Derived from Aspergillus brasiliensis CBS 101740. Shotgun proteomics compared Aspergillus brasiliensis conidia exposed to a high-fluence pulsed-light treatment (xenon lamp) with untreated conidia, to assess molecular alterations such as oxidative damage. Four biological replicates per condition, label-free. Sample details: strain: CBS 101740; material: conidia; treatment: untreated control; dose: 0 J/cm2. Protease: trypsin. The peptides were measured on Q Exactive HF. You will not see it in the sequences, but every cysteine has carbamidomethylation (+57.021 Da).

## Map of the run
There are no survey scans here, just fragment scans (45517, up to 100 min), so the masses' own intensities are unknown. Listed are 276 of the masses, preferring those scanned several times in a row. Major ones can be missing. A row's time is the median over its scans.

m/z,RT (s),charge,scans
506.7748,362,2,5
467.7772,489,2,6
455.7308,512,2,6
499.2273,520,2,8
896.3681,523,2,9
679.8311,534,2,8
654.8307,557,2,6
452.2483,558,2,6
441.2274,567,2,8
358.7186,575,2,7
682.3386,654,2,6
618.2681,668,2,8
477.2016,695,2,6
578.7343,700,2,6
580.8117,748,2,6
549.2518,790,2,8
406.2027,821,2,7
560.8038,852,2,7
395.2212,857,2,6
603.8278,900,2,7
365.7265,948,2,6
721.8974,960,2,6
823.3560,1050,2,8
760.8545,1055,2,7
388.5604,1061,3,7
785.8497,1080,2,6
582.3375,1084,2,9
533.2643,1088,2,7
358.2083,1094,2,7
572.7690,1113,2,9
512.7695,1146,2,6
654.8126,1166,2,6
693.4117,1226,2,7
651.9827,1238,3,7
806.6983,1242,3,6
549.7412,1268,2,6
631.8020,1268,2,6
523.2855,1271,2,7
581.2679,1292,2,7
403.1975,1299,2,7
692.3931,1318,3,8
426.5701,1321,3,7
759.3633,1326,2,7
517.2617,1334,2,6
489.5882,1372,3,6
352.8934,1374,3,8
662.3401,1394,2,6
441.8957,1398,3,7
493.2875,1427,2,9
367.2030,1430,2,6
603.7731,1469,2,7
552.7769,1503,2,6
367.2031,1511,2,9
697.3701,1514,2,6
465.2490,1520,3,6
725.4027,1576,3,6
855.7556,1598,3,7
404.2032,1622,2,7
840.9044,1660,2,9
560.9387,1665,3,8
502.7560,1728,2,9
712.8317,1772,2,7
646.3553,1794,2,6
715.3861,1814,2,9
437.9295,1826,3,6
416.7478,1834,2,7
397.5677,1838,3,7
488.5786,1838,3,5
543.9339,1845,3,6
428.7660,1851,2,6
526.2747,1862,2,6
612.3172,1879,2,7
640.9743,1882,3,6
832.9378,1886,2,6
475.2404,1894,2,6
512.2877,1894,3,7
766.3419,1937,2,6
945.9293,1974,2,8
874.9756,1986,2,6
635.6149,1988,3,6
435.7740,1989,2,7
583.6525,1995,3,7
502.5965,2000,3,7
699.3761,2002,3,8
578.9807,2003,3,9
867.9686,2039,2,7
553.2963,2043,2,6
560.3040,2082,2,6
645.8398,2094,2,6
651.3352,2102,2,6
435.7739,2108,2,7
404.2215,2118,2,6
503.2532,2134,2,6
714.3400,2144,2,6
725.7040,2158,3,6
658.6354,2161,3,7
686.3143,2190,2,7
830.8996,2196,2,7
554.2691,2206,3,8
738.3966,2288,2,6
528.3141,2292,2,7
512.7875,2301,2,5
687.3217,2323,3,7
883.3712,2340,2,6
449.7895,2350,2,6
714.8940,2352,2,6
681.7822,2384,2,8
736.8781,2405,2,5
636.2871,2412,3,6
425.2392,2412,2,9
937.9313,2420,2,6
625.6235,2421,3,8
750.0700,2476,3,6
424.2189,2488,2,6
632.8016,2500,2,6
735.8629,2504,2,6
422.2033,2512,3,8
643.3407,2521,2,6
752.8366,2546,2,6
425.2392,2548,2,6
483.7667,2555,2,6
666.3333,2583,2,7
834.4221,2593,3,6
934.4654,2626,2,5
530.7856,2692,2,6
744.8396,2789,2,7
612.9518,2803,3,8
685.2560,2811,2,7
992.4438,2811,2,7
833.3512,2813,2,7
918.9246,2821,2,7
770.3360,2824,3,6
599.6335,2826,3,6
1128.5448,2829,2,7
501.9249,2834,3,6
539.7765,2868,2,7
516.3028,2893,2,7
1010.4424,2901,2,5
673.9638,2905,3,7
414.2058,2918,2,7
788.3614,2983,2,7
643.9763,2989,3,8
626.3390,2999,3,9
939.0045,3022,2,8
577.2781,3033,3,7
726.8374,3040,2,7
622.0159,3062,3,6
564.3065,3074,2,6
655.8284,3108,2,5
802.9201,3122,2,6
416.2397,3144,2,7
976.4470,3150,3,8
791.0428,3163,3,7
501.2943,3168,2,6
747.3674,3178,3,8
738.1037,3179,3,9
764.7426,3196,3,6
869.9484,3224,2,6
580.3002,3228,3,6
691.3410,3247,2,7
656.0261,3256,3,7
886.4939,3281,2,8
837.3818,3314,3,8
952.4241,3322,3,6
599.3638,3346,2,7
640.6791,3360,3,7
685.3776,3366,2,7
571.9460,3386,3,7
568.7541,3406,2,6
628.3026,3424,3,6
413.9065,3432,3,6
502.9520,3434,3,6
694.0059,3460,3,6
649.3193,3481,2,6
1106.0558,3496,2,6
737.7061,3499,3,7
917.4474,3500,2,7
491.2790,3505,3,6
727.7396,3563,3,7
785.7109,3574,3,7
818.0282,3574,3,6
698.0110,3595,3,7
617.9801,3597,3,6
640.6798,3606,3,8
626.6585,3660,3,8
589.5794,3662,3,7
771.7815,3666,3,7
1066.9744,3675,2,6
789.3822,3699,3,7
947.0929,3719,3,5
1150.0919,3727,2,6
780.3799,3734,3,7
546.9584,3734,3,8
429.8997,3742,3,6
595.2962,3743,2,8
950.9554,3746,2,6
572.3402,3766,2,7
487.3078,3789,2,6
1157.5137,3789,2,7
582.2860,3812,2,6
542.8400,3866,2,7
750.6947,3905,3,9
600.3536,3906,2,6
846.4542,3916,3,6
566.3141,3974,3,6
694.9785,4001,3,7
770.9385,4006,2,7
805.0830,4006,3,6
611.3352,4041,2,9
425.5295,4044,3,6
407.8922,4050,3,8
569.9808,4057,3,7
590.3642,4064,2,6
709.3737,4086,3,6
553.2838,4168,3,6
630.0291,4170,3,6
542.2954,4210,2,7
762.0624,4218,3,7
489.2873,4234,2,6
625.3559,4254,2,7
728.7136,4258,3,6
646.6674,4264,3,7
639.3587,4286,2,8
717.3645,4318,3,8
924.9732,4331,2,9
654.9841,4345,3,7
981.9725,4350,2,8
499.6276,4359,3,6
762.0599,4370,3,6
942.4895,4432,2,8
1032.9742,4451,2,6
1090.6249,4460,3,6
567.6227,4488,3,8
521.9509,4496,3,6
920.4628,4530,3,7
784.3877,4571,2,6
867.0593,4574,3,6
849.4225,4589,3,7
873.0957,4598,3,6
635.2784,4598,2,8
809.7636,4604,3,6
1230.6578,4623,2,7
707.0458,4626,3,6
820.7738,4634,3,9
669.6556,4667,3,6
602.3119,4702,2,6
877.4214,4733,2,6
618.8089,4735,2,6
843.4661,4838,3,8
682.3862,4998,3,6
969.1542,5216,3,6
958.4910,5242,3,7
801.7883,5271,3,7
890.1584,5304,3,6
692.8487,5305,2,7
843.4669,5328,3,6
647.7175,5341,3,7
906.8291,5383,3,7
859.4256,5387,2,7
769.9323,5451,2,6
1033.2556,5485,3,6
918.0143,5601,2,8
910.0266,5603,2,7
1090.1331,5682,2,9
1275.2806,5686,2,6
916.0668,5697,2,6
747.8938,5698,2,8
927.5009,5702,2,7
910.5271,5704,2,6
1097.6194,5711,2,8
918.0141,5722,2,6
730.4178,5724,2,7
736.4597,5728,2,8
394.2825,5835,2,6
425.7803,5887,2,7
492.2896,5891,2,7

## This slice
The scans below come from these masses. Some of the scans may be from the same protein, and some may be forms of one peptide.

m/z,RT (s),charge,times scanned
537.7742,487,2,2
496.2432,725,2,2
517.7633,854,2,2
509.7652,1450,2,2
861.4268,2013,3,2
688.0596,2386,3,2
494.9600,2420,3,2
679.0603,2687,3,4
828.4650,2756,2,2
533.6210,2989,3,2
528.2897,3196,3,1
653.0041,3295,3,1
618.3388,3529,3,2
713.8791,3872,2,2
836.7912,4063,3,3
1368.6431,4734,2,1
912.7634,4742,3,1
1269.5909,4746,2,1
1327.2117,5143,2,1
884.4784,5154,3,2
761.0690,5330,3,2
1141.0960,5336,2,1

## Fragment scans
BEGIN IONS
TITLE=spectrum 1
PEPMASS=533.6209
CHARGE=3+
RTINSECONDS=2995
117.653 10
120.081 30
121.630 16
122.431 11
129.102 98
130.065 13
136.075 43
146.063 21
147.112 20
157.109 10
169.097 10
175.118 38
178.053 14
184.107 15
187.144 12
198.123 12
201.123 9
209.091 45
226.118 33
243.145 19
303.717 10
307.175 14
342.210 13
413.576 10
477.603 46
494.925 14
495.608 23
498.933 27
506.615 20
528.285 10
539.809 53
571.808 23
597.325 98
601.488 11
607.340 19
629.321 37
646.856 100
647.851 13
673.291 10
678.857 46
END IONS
Interpretation: NKVDM[+15.9949]VFASFIRR - 0.90
From: Pyruvate kinase (ASPBRDRAFT_29814, A0A1L9UMT3)
Fragment assignments: imm. F (120.081); y1-H2O (157.109); y1 (175.118); b2-NH3 (226.118); b2 (243.145); b3 (342.210); y12+++ (495.608); y9-CH4SO++ (539.809); y9++ (571.808); y10-CH4SO++ (597.325); y10++ (629.321); y11-CH4SO++ (646.856); y11++ (678.857)

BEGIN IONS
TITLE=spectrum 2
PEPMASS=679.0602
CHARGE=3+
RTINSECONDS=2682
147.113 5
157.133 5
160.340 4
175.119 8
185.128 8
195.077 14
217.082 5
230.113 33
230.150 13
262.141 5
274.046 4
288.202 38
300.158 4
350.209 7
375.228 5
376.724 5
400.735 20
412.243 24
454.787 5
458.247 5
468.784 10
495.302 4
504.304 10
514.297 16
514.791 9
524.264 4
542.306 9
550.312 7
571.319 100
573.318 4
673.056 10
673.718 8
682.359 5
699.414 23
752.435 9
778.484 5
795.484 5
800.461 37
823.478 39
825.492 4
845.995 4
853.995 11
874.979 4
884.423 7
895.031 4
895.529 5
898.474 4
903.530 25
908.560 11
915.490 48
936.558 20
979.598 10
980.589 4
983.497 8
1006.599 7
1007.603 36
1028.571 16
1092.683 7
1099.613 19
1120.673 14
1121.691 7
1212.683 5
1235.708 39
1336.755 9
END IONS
Interpretation: TQVGRPLAIALDTKGPEIR - 0.99
From: Pyruvate kinase (ASPBRDRAFT_29814, A0A1L9UMT3)
Fragment assignments: internal LA-CO (157.133); y1 (175.119); internal LA (185.128); internal DT (217.082); b2 (230.113); internal TK (230.150); y2 (288.202); y6++ (350.209); b7++ (376.724); y7++ (400.735); b8++ (412.243); y8++ (458.247); b9++ (468.784); b10-H2O++ (495.302); b10++ (504.304); y4 (514.297); y9++ (514.791); b5 (542.306); y10++ (550.312); y5 (571.319); precursor-H2O+++ (673.056); y6 (699.414); b7 (752.435); a8 (795.484); y7 (800.461); b8 (823.478); y15++ (825.492); y16++ (853.995); y17-NH3++ (895.031); y17-NH3++ isotope (895.529); y8-NH3 (898.474); y17++ (903.530); a9 (908.560); y8 (915.490); b9 (936.558); a10 (979.598); b10 (1007.603); y9 (1028.571); a11 (1092.683); y10 (1099.613); b11 (1120.673); y11 (1212.683); b12 (1235.708); b13 (1336.755)

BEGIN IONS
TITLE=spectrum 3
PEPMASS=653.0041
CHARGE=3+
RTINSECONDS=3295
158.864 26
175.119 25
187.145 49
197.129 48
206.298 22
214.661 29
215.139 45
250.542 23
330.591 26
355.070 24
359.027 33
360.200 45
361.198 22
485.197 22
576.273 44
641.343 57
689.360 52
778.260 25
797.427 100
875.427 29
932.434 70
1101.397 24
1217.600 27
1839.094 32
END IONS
Interpretation: unidentified
Part of the spectrum fits: HVGFSLVGVQGADITDGQR, charge 3, m/z 652.67; its peaks: y1 (175.119); y3 (360.200); y5 (576.273); b6 (641.343); y6 (689.360); b8 (797.427); y8 (875.427)

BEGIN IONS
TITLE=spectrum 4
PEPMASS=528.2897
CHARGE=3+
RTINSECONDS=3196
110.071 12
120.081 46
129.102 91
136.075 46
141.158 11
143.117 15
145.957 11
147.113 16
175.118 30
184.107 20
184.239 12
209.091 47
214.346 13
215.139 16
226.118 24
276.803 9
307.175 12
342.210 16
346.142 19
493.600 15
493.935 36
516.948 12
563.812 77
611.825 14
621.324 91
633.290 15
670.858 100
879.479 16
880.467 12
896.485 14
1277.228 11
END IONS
Compared with scan 1, this peptide measures about 15.99 Da lighter. The peaks in common include scan 1's b3 and y1. Shifted by that mass, divided by the ion's charge: that scan's y9++ to 563.812, y10++ to 621.324, y11++ to 670.858.
Interpretation: NKVDMVFASFIRR - 0.90
From: Pyruvate kinase (ASPBRDRAFT_29814, A0A1L9UMT3)
Fragment assignments: imm. F (120.081); y1 (175.118); b2-NH3 (226.118); b3 (342.210); internal VDM (346.142); y9++ (563.812); y10++ (621.324); y11++ (670.858); y7-NH3 (879.479)

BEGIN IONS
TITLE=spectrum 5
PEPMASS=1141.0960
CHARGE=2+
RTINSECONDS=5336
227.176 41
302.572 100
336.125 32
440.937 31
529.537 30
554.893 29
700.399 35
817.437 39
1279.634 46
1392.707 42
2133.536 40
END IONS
Interpretation: LIYVDDGILSFEVLEVVDDK - 0.60
From: Pyruvate kinase (ASPBRDRAFT_29814, A0A1L9UMT3), if the peptide is right
Fragment assignments: b2 (227.176); y7 (817.437); y11 (1279.634); y12 (1392.707)

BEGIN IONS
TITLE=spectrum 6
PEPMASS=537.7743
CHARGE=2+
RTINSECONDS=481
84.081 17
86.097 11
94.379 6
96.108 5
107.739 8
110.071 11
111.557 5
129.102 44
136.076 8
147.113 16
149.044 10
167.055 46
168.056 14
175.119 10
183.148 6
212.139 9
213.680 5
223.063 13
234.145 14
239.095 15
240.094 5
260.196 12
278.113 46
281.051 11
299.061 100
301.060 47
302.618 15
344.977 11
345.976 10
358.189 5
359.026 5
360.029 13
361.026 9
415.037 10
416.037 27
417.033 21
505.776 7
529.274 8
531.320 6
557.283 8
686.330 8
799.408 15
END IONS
Interpretation: M[+15.9949]KLEWHSK - 0.90
From: Pyruvate kinase (ASPBRDRAFT_29814, A0A1L9UMT3)
Fragment assignments: imm. K-NH3 (84.081); imm. L/I (86.097); imm. H (110.071); y1-H2O (129.102); y1 (147.113); b2-CH4SO (212.139); y2 (234.145); precursor-CH4SO++ (505.776); y4 (557.283); y5 (686.330); y6 (799.408)

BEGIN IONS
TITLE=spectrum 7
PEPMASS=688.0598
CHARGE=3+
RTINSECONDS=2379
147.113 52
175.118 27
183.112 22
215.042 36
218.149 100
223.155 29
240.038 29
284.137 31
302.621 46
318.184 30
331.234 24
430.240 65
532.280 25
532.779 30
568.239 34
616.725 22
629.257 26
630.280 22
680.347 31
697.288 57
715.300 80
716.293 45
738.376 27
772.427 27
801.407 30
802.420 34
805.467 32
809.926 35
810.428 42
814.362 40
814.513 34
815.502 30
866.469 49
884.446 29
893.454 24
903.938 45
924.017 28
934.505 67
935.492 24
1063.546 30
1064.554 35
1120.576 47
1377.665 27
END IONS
Interpretation: HIREVLGEEGKEIQIIAK - 0.99
From: Pyruvate kinase (ASPBRDRAFT_29814, A0A1L9UMT3)
Fragment assignments: y1 (147.113); y2 (218.149); a2 (223.155); b5++ (318.184); y3 (331.234); b9++ (532.280); b9++ isotope (532.779); b12-H2O++ (680.347); b14-NH3++ (801.407); b7 (805.467); b14++ (809.926); b14++ isotope (810.428); y7 (814.513); b15++ (866.469); b8 (934.505); b9 (1063.546); b9 isotope (1064.554); b10 (1120.576)

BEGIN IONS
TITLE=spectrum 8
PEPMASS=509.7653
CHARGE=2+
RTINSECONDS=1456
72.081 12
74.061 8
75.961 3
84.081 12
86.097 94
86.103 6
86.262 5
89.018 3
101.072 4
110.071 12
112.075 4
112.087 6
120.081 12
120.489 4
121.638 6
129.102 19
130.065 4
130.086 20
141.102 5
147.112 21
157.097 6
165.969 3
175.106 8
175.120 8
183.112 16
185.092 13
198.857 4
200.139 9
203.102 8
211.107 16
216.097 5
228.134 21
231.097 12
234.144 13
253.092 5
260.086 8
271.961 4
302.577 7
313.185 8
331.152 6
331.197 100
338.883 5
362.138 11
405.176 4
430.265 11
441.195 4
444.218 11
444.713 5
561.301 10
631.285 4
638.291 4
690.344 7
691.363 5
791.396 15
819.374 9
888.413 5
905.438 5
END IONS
Interpretation: LNTEMVPSK - 0.99
From: Pyruvate kinase (ASPBRDRAFT_29814, A0A1L9UMT3)
Fragment assignments: imm. V (72.081); imm. T (74.061); imm. K-NH3 (84.081); imm. L/I (86.097); y1-H2O (129.102); y1-NH3 (130.086); y1 (147.112); internal PS-CO (157.097); internal PS (185.092); a2 (200.139); internal TE-CO (203.102); b2-NH3 (211.107); internal NT (216.097); b2 (228.134); internal TE (231.097); y2 (234.144); y3-H2O (313.185); y3 (331.197); internal TEM (362.138); y4 (430.265); b4-NH3 (441.195); y8-H2O++ (444.218); y8-NH3++ (444.713); y5 (561.301); y6 (690.344); y7 (791.396); y8-NH3 (888.413); y8 (905.438)

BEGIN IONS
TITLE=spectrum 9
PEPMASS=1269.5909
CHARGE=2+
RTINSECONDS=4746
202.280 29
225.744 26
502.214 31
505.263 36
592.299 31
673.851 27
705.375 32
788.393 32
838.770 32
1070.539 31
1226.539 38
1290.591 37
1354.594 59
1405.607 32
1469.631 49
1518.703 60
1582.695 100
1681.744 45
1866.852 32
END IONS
Interpretation: AEVSDVANAVLDGADCVM[+15.9949]LSGETAK - 0.90
From: Pyruvate kinase (ASPBRDRAFT_29814, A0A1L9UMT3)
Fragment assignments: b5 (502.214); y5 (505.263); y6 (592.299); y7 (705.375); y11 (1226.539); y13-CH4SO (1290.591); y13 (1354.594); y14 (1469.631); y15-CH4SO (1518.703); y15 (1582.695); y16 (1681.744); y18 (1866.852)

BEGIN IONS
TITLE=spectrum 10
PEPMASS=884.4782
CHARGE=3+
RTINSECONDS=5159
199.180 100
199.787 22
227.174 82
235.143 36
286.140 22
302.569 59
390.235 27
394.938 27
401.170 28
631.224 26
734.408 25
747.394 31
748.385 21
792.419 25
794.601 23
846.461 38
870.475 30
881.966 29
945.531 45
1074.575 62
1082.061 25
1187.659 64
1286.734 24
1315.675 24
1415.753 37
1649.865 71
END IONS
Interpretation: LIYVDDGILSFEVLEVVDDKTIR - 0.99
From: Pyruvate kinase (ASPBRDRAFT_29814, A0A1L9UMT3)
Fragment assignments: a2 (199.180); b2 (227.174); internal DGI (286.140); b3 (390.235); y6 (747.394); y7 (846.461); y15++ (881.966); y8 (945.531); y9 (1074.575); y19++ (1082.061); y10 (1187.659); y11 (1286.734); y12 (1415.753); y14 (1649.865)

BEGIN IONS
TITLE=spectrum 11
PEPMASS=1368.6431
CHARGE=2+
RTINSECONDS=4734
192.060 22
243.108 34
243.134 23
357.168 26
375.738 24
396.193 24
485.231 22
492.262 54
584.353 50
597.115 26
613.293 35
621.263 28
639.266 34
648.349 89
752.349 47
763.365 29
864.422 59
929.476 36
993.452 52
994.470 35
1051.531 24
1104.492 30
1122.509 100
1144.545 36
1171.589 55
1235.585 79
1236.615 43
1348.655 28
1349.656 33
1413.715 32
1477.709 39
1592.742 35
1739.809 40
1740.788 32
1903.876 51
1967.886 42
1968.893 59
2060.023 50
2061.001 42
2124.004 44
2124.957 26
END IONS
Interpretation: IENQQGVNNFDEILEETDGVM[+15.9949]VAR - 0.99
From: Pyruvate kinase (ASPBRDRAFT_29814, A0A1L9UMT3)
Fragment assignments: internal NQ (243.108); b2 (243.134); b4 (485.231); y4 (492.262); y6-CH4SO (584.353); b5 (613.293); y6 (648.349); b7-NH3 (752.349); y7 (763.365); y8 (864.422); y9 (993.452); y10-H2O (1104.492); y10 (1122.509); b10 (1144.545); y11-CH4SO (1171.589); y11 (1235.585); y12 (1348.655); y12 isotope (1349.656); y13-CH4SO (1413.715); y13 (1477.709); y14 (1592.742); y15 (1739.809); y17 (1967.886); y17 isotope (1968.893); y19 (2124.004)

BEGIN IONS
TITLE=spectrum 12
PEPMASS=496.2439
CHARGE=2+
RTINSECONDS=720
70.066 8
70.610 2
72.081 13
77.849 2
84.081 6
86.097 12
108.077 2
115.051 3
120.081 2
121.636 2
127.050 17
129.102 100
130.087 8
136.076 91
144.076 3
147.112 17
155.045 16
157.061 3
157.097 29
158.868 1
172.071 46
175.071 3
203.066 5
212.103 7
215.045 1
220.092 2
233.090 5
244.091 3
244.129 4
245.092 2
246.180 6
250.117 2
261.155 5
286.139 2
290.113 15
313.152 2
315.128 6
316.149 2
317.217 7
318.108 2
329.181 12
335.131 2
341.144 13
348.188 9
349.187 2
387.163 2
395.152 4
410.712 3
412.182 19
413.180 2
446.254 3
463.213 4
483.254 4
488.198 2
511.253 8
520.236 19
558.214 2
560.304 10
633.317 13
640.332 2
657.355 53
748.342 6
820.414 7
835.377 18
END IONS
Interpretation: GNYPNEAVK - 0.99
From: Pyruvate kinase (ASPBRDRAFT_29814, A0A1L9UMT3)
Fragment assignments: imm. P (70.066); imm. V (72.081); imm. K-NH3 (84.081); y1-H2O (129.102); y1-NH3 (130.087); imm. Y (136.076); a2 (144.076); y1 (147.112); b2-NH3 (155.045); b2 (172.071); internal PN (212.103); internal NE (244.091); y2 (246.180); internal NEA (315.128); y3 (317.217); b3-NH3 (318.108); y6++ (329.181); b3 (335.131); internal PNE (341.144); y7++ (410.712); internal PNEA (412.182); internal PNEAV (511.253); y5 (560.304); y6-NH3 (640.332); y6 (657.355); y7 (820.414)

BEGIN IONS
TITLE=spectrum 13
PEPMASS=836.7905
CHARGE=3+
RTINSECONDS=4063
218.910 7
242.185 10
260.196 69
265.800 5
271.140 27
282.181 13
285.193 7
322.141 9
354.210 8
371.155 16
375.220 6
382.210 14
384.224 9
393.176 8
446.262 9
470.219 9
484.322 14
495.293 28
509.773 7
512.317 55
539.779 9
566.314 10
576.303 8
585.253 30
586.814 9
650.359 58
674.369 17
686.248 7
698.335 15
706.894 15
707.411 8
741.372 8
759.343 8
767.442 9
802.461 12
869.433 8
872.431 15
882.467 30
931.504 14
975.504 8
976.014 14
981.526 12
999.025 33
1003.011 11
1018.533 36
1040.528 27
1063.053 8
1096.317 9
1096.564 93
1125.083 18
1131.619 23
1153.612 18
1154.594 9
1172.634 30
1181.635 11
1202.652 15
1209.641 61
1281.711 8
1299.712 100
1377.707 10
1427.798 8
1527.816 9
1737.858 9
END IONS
Interpretation: KGVNLPGTDVDLPALSEKDIADLK - 0.99
From: Pyruvate kinase (ASPBRDRAFT_29814, A0A1L9UMT3)
Fragment assignments: y2-H2O (242.185); y2 (260.196); internal GVN (271.140); internal LPA (282.181); b3 (285.193); internal PGTD (371.155); y3 (375.220); b4-NH3 (382.210); b8++ (384.224); y4 (446.262); internal PGTDV (470.219); a5 (484.322); b5-NH3 (495.293); y9++ (509.773); b5 (512.317); b11-H2O++ (539.779); y10++ (566.314); internal PGTDVD (585.253); y12++ (650.359); y6 (674.369); y13++ (706.894); b8 (767.442); y7 (802.461); b9 (882.467); y8 (931.504); b19++ (975.504); b19++ isotope (976.014); b10 (981.526); y19++ (999.025); y9 (1018.533); b11 (1096.564); b22++ (1125.083); y10 (1131.619); y22-NH3++ (1153.612); b23-H2O++ (1172.634); b23++ (1181.635); y11 (1202.652); b12 (1209.641); y12-H2O (1281.711); y12 (1299.712); y14 (1527.816)

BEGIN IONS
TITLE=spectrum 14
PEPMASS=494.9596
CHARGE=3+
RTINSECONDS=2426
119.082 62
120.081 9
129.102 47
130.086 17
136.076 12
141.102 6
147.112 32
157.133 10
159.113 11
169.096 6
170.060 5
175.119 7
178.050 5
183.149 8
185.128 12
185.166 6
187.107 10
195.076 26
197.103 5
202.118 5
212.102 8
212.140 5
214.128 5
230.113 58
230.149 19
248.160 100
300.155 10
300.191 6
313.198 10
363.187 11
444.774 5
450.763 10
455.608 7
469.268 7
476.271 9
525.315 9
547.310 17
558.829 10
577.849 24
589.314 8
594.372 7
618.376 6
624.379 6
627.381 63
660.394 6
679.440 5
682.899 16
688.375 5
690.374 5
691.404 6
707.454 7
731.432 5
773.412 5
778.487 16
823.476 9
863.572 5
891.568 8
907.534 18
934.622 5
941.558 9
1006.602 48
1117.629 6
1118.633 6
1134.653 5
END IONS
Against scan 2, the neutral mass is about 552.30 Da lighter. Recurring here: scan 2's b2 and b8. Moved by the same mass: that scan's y6 to 147.112 (y1 here), y7 to 248.160 (y2 here), y8 to 363.187 (y3 here), y9 to 476.271 (y4 here), y10 to 547.310 (y5 here).
Interpretation: TQVGRPLAIALDTK - 0.99
From: Pyruvate kinase (ASPBRDRAFT_29814, A0A1L9UMT3)
Fragment assignments: y1-H2O (129.102); y1-NH3 (130.086); y1 (147.112); internal LA-CO (157.133); internal LA (185.128); a2 (202.118); b2-H2O (212.102); internal GR (214.128); b2 (230.113); y2-H2O (230.149); y2 (248.160); internal ALD (300.155); internal VGR (313.198); y3 (363.187); y4 (476.271); y5 (547.310); y11++ (577.849); y12-H2O++ (618.376); y12++ (627.381); y6 (660.394); y13-NH3++ (682.899); y13++ (691.404); y7 (731.432); b8 (823.476); y9 (941.558)

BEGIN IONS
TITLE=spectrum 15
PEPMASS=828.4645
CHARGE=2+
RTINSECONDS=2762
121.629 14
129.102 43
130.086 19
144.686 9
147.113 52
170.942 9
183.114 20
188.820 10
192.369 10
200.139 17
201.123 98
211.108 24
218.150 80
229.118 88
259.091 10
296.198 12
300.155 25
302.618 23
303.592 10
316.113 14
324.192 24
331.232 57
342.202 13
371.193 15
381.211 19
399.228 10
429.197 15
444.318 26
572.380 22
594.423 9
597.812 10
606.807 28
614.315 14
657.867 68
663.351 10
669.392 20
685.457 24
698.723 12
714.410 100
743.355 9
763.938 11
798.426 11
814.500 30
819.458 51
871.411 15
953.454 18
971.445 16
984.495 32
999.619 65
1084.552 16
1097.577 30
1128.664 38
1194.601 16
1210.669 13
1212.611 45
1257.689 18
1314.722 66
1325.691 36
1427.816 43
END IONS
Compared with scan 7, this peptide measures about 406.24 Da lighter. Shared peaks include that scan's y1, y2, y3 and y7. Shifted by that mass, divided by the ion's charge: that scan's b7 to 399.228 (b4 here), b14++ to 606.807 (b11++ here), b15++ to 663.351 (b12++ here).
Interpretation: EVLGEEGKEIQIIAK - 0.99
From: Pyruvate kinase (ASPBRDRAFT_29814, A0A1L9UMT3)
Fragment assignments: y1-H2O (129.102); y1-NH3 (130.086); y1 (147.113); y2-H2O (200.139); a2 (201.123); b2-H2O (211.108); y2 (218.150); b2 (229.118); internal EE (259.091); internal LGE (300.155); internal GEE (316.113); b3-H2O (324.192); y3 (331.232); b3 (342.202); internal EIQ (371.193); b4-H2O (381.211); b4 (399.228); internal LGEE (429.197); y4 (444.318); y5 (572.380); b11-H2O++ (597.812); b11++ (606.807); y12++ (657.867); b12++ (663.351); y6 (685.457); y13++ (714.410); y14++ (763.938); y7 (814.500); precursor-H2O++ (819.458); b9-H2O (953.454); y9 (999.619); b10 (1084.552); y10 (1128.664); b11-H2O (1194.601); b11 (1212.611); y11 (1257.689); y12 (1314.722); b12 (1325.691); y13 (1427.816)

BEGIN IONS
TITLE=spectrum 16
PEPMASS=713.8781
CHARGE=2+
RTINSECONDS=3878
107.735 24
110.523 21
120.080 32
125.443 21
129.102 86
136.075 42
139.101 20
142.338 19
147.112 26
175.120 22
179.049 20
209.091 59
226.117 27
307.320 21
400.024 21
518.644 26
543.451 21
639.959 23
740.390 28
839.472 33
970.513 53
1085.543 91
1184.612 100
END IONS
Interpretation: NKVDMVFASFIR - 0.90
From: Pyruvate kinase (ASPBRDRAFT_29814, A0A1L9UMT3)
Fragment assignments: imm. F (120.080); y1 (175.120); b2-NH3 (226.117); y7 (839.472); y8 (970.513); y9 (1085.543); y10 (1184.612)

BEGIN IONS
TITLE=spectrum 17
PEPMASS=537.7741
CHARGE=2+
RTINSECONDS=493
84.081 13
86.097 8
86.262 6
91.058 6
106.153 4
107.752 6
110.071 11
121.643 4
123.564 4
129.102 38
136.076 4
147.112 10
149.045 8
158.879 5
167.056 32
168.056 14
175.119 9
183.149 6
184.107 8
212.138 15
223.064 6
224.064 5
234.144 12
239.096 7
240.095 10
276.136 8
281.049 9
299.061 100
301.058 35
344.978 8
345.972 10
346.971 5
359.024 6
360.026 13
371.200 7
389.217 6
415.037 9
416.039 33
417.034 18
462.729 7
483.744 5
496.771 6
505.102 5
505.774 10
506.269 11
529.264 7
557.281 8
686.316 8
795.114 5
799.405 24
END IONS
The same precursor as scan 6 and at about the same time. Shared peaks include that scan's y1, y2, y4, y5 and y6.
Interpretation: M[+15.9949]KLEWHSK - 0.99
From: Pyruvate kinase (ASPBRDRAFT_29814, A0A1L9UMT3)
Fragment assignments: imm. K-NH3 (84.081); imm. L/I (86.097); imm. H (110.071); y1-H2O (129.102); y1 (147.112); b2-CH4SO (212.138); y2 (234.144); b2 (276.136); y3 (371.200); b3 (389.217); precursor-CH4SO++ (505.774); precursor-NH3++ (529.264); y4 (557.281); y5 (686.316); y6 (799.405)

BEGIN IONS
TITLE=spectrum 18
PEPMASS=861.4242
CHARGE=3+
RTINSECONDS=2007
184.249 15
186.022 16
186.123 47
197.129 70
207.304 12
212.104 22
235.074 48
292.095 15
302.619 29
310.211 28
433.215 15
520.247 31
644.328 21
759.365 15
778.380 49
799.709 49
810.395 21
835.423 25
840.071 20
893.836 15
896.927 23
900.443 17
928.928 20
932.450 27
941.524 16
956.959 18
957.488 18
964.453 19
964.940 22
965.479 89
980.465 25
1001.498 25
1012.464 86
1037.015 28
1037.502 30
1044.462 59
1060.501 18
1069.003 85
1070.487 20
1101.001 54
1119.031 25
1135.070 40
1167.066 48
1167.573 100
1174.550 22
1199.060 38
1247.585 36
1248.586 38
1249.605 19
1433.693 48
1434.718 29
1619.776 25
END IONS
Interpretation: GKPVICATQM[+15.9949]LESM[+15.9949]TYNPRPTR - 0.60
From: Pyruvate kinase (ASPBRDRAFT_29814, A0A1L9UMT3), if the peptide is right
Fragment assignments: b2 (186.123); y20+++ (799.709); y15-CH4SO++ (896.927); y15++ (928.928); y16-CH4SO++ (932.450); y16++ (964.453); y17-CH4SO++ (1012.464); y17++ (1044.462); y18-CH4SO++ (1069.003); y18++ (1101.001); y20-CH4SO++ (1167.066); y20-CH4SO++ isotope (1167.573); y20++ (1199.060)
Probable second peptide in the scan: M[+15.9949]SGECAPNVSVSVSTSHTTISGGGSR, charge 3, m/z 861.06; its peaks: b2 (235.074); b3 (292.095); y5 (433.215); y6 (520.247); y9 (835.423); y13 (1247.585); y15 (1433.693); y17 (1619.776)

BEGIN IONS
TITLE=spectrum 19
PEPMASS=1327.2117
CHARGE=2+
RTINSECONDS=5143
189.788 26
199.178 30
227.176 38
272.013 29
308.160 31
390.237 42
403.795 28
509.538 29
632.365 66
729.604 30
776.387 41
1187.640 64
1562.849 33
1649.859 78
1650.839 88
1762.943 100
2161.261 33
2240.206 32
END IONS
Interpretation: LIYVDDGILSFEVLEVVDDKTIR isolated at M+2 - 0.90
From: Pyruvate kinase (ASPBRDRAFT_29814, A0A1L9UMT3)
Fragment assignments: a2 (199.178); b2 (227.176); b3 (390.237); y5 (632.365); b7 (776.387); y10 (1187.640); y13 (1562.849); y14 (1649.859); y15 (1762.943)

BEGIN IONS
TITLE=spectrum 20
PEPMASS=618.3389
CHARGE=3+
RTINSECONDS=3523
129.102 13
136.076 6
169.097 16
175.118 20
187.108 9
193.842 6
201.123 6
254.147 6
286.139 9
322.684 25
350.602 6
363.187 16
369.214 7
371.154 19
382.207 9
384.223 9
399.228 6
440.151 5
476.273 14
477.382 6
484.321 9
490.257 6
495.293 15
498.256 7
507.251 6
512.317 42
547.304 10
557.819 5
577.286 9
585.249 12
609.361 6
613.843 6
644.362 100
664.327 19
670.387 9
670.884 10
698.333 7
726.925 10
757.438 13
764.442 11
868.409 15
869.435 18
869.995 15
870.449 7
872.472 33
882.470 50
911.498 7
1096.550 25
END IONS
Against scan 13, this peptide measures about 655.35 Da lighter. Shared peaks include that scan's b5, b8++, b9 and b11. Shifted by that mass, divided by the ion's charge: that scan's y9 to 363.187 (y3 here), y10 to 476.273 (y4 here), y11 to 547.304 (y5 here), y12 to 644.362 (y6 here), y12++ to 322.684 (y6++ here).
Interpretation: KGVNLPGTDVDLPALSEK - 0.99
From: Pyruvate kinase (ASPBRDRAFT_29814, A0A1L9UMT3)
Fragment assignments: y1-H2O (129.102); b2-NH3 (169.097); internal LS (201.123); y6++ (322.684); y3 (363.187); internal LPGT (369.214); internal PGTD (371.154); b4-NH3 (382.207); b8++ (384.223); b4 (399.228); y4 (476.273); a5 (484.321); b5-NH3 (495.293); internal PALSE (498.256); b5 (512.317); y5 (547.304); internal PGTDVD (585.249); b6 (609.361); y6 (644.362); y7 (757.438); y8 (872.472); b9 (882.470); b11 (1096.550)

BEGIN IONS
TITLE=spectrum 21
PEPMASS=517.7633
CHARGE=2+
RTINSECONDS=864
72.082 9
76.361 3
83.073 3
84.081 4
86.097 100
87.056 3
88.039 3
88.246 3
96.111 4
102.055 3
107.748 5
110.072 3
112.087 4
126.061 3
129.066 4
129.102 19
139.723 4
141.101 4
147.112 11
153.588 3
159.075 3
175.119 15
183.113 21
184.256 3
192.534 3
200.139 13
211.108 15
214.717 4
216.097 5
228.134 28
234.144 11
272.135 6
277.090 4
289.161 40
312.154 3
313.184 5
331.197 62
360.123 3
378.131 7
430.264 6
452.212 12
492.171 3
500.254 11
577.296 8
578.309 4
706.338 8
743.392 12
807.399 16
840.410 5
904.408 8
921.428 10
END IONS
Against scan 8, this peptide measures about 16.00 Da heavier. The peaks in common include that scan's b2, y1, y2, y3 and y4. Moved by the same mass: scan 8's y5 to 577.296, y6 to 706.338, y7 to 807.399, y8 to 921.428.
Interpretation: LNTEM[+15.9949]VPSK - 0.99
From: Pyruvate kinase (ASPBRDRAFT_29814, A0A1L9UMT3)
Fragment assignments: imm. V (72.082); imm. K-NH3 (84.081); imm. L/I (86.097); imm. N (87.056); imm. E (102.055); y1-H2O (129.102); y1 (147.112); a2 (200.139); b2-NH3 (211.108); internal NT (216.097); b2 (228.134); y2 (234.144); b3-NH3 (312.154); y3-H2O (313.184); y3 (331.197); internal TEM[+15.9949]-H2O (360.123); internal TEM[+15.9949] (378.131); y4 (430.264); y8-H2O++ (452.212); internal NTEM[+15.9949] (492.171); y5 (577.296); y6 (706.338); y7-CH4SO (743.392); y7 (807.399); y8-NH3 (904.408); y8 (921.428)

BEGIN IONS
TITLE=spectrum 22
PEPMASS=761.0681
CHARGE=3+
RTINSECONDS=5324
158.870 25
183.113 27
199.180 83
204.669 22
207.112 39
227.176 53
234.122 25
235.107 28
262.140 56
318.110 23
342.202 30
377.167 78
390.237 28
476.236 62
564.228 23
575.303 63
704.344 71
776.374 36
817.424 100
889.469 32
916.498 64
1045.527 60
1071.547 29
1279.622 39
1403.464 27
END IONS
Against scan 10, this peptide measures about 370.23 Da lighter. The peaks in common include that scan's b2 and b3. Shifted by that mass: that scan's y6 to 377.167 (y3 here), y7 to 476.236 (y4 here), y8 to 575.303 (y5 here), y9 to 704.344 (y6 here), y10 to 817.424 (y7 here).
Interpretation: LIYVDDGILSFEVLEVVDDK - 0.99
From: Pyruvate kinase (ASPBRDRAFT_29814, A0A1L9UMT3)
Fragment assignments: a2 (199.180); internal SF-CO (207.112); b2 (227.176); internal SF (235.107); y2 (262.140); internal EVL (342.202); y3 (377.167); b3 (390.237); y4 (476.236); y5 (575.303); y6 (704.344); b7 (776.374); y7 (817.424); b8 (889.469); y8 (916.498); y9 (1045.527); y11 (1279.622)

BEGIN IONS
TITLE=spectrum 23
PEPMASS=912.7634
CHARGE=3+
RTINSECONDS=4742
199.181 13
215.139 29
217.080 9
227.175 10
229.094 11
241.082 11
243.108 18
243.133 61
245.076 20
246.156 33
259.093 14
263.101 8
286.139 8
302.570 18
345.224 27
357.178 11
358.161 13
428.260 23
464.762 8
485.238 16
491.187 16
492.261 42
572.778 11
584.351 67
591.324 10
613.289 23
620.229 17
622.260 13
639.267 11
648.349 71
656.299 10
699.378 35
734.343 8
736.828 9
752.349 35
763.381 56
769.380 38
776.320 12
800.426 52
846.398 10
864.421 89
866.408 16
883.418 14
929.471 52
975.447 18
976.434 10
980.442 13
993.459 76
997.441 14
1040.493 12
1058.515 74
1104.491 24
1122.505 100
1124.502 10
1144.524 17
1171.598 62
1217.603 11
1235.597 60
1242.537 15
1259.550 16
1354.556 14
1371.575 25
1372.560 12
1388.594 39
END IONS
The same neutral mass as scan 11, at another charge and at about the same time. The peaks in common include that scan's b10, y4, y6, y7, y8, y9, y10 and y11.
Interpretation: IENQQGVNNFDEILEETDGVM[+15.9949]VAR - 0.99
From: Pyruvate kinase (ASPBRDRAFT_29814, A0A1L9UMT3)
Fragment assignments: internal IL-CO (199.181); a2 (215.139); internal TD (217.080); internal IL (227.175); internal NN (229.094); internal EE-H2O (241.082); internal NQ (243.108); b2 (243.133); internal DE (245.076); y2 (246.156); internal EE (259.093); internal FD (263.101); y3 (345.224); b3 (357.178); internal DEI (358.161); y4-CH4SO (428.260); b4 (485.238); internal NNFD (491.187); y4 (492.261); y6-CH4SO (584.351); y5 (591.324); b5 (613.289); y6 (648.349); y7-CH4SO (699.378); b7-NH3 (752.349); y7 (763.381); b7 (769.380); y8-CH4SO (800.426); y8-H2O (846.398); y8 (864.421); b8-NH3 (866.408); b8 (883.418); y9-CH4SO (929.471); y9-H2O (975.447); y9-NH3 (976.434); b9-NH3 (980.442); y9 (993.459); y10-H2O (1104.491); y10 (1122.505); b10 (1144.524); y11-CH4SO (1171.598); y11-H2O (1217.603); y11 (1235.597); b11-NH3 (1242.537); b11 (1259.550); b12-NH3 (1371.575); b12 (1388.594)

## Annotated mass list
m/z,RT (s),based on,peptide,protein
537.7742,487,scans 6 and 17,M[+15.9949]KLEWHSK,Pyruvate kinase (A0A1L9UMT3)
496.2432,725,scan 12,GNYPNEAVK,Pyruvate kinase (A0A1L9UMT3)
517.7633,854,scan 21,LNTEM[+15.9949]VPSK,Pyruvate kinase (A0A1L9UMT3)
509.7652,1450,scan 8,LNTEMVPSK,Pyruvate kinase (A0A1L9UMT3)
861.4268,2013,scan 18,GKPVICATQM[+15.9949]LESM[+15.9949]TYNPRPTR (uncertain),"Pyruvate kinase (A0A1L9UMT3), if the peptide is right"
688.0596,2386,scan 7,HIREVLGEEGKEIQIIAK,Pyruvate kinase (A0A1L9UMT3)
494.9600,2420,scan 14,TQVGRPLAIALDTK,Pyruvate kinase (A0A1L9UMT3)
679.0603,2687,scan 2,TQVGRPLAIALDTKGPEIR,Pyruvate kinase (A0A1L9UMT3)
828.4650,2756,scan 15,EVLGEEGKEIQIIAK,Pyruvate kinase (A0A1L9UMT3)
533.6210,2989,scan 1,NKVDM[+15.9949]VFASFIRR,Pyruvate kinase (A0A1L9UMT3)
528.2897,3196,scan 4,NKVDMVFASFIRR,Pyruvate kinase (A0A1L9UMT3)
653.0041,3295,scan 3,no label,-
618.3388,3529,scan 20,KGVNLPGTDVDLPALSEK,Pyruvate kinase (A0A1L9UMT3)
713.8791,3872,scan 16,NKVDMVFASFIR,Pyruvate kinase (A0A1L9UMT3)
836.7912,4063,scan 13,KGVNLPGTDVDLPALSEKDIADLK,Pyruvate kinase (A0A1L9UMT3)
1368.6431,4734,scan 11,IENQQGVNNFDEILEETDGVM[+15.9949]VAR,Pyruvate kinase (A0A1L9UMT3)
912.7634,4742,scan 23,IENQQGVNNFDEILEETDGVM[+15.9949]VAR,Pyruvate kinase (A0A1L9UMT3)
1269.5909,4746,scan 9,AEVSDVANAVLDGADCVM[+15.9949]LSGETAK,Pyruvate kinase (A0A1L9UMT3)
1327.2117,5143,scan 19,LIYVDDGILSFEVLEVVDDKTIR isolated at M+2,Pyruvate kinase (A0A1L9UMT3)
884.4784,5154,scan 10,LIYVDDGILSFEVLEVVDDKTIR,Pyruvate kinase (A0A1L9UMT3)
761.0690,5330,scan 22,LIYVDDGILSFEVLEVVDDK,Pyruvate kinase (A0A1L9UMT3)
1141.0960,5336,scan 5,LIYVDDGILSFEVLEVVDDK (uncertain),"Pyruvate kinase (A0A1L9UMT3), if the peptide is right"

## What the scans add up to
- Scans 1, 2, 4, 6, 7, 8, 9, 10, 11, 12, 13, 14, 15, 16, 17, 19, 20, 21, 22 and 23: 15 peptides of Pyruvate kinase (ASPBRDRAFT_29814, A0A1L9UMT3). These scans cover residues 14-30, 87-105, 156-178, 191-214, 219-231, 237-278 and 327-360 of its 526 residues. Scans 5 and 18 may belong here too.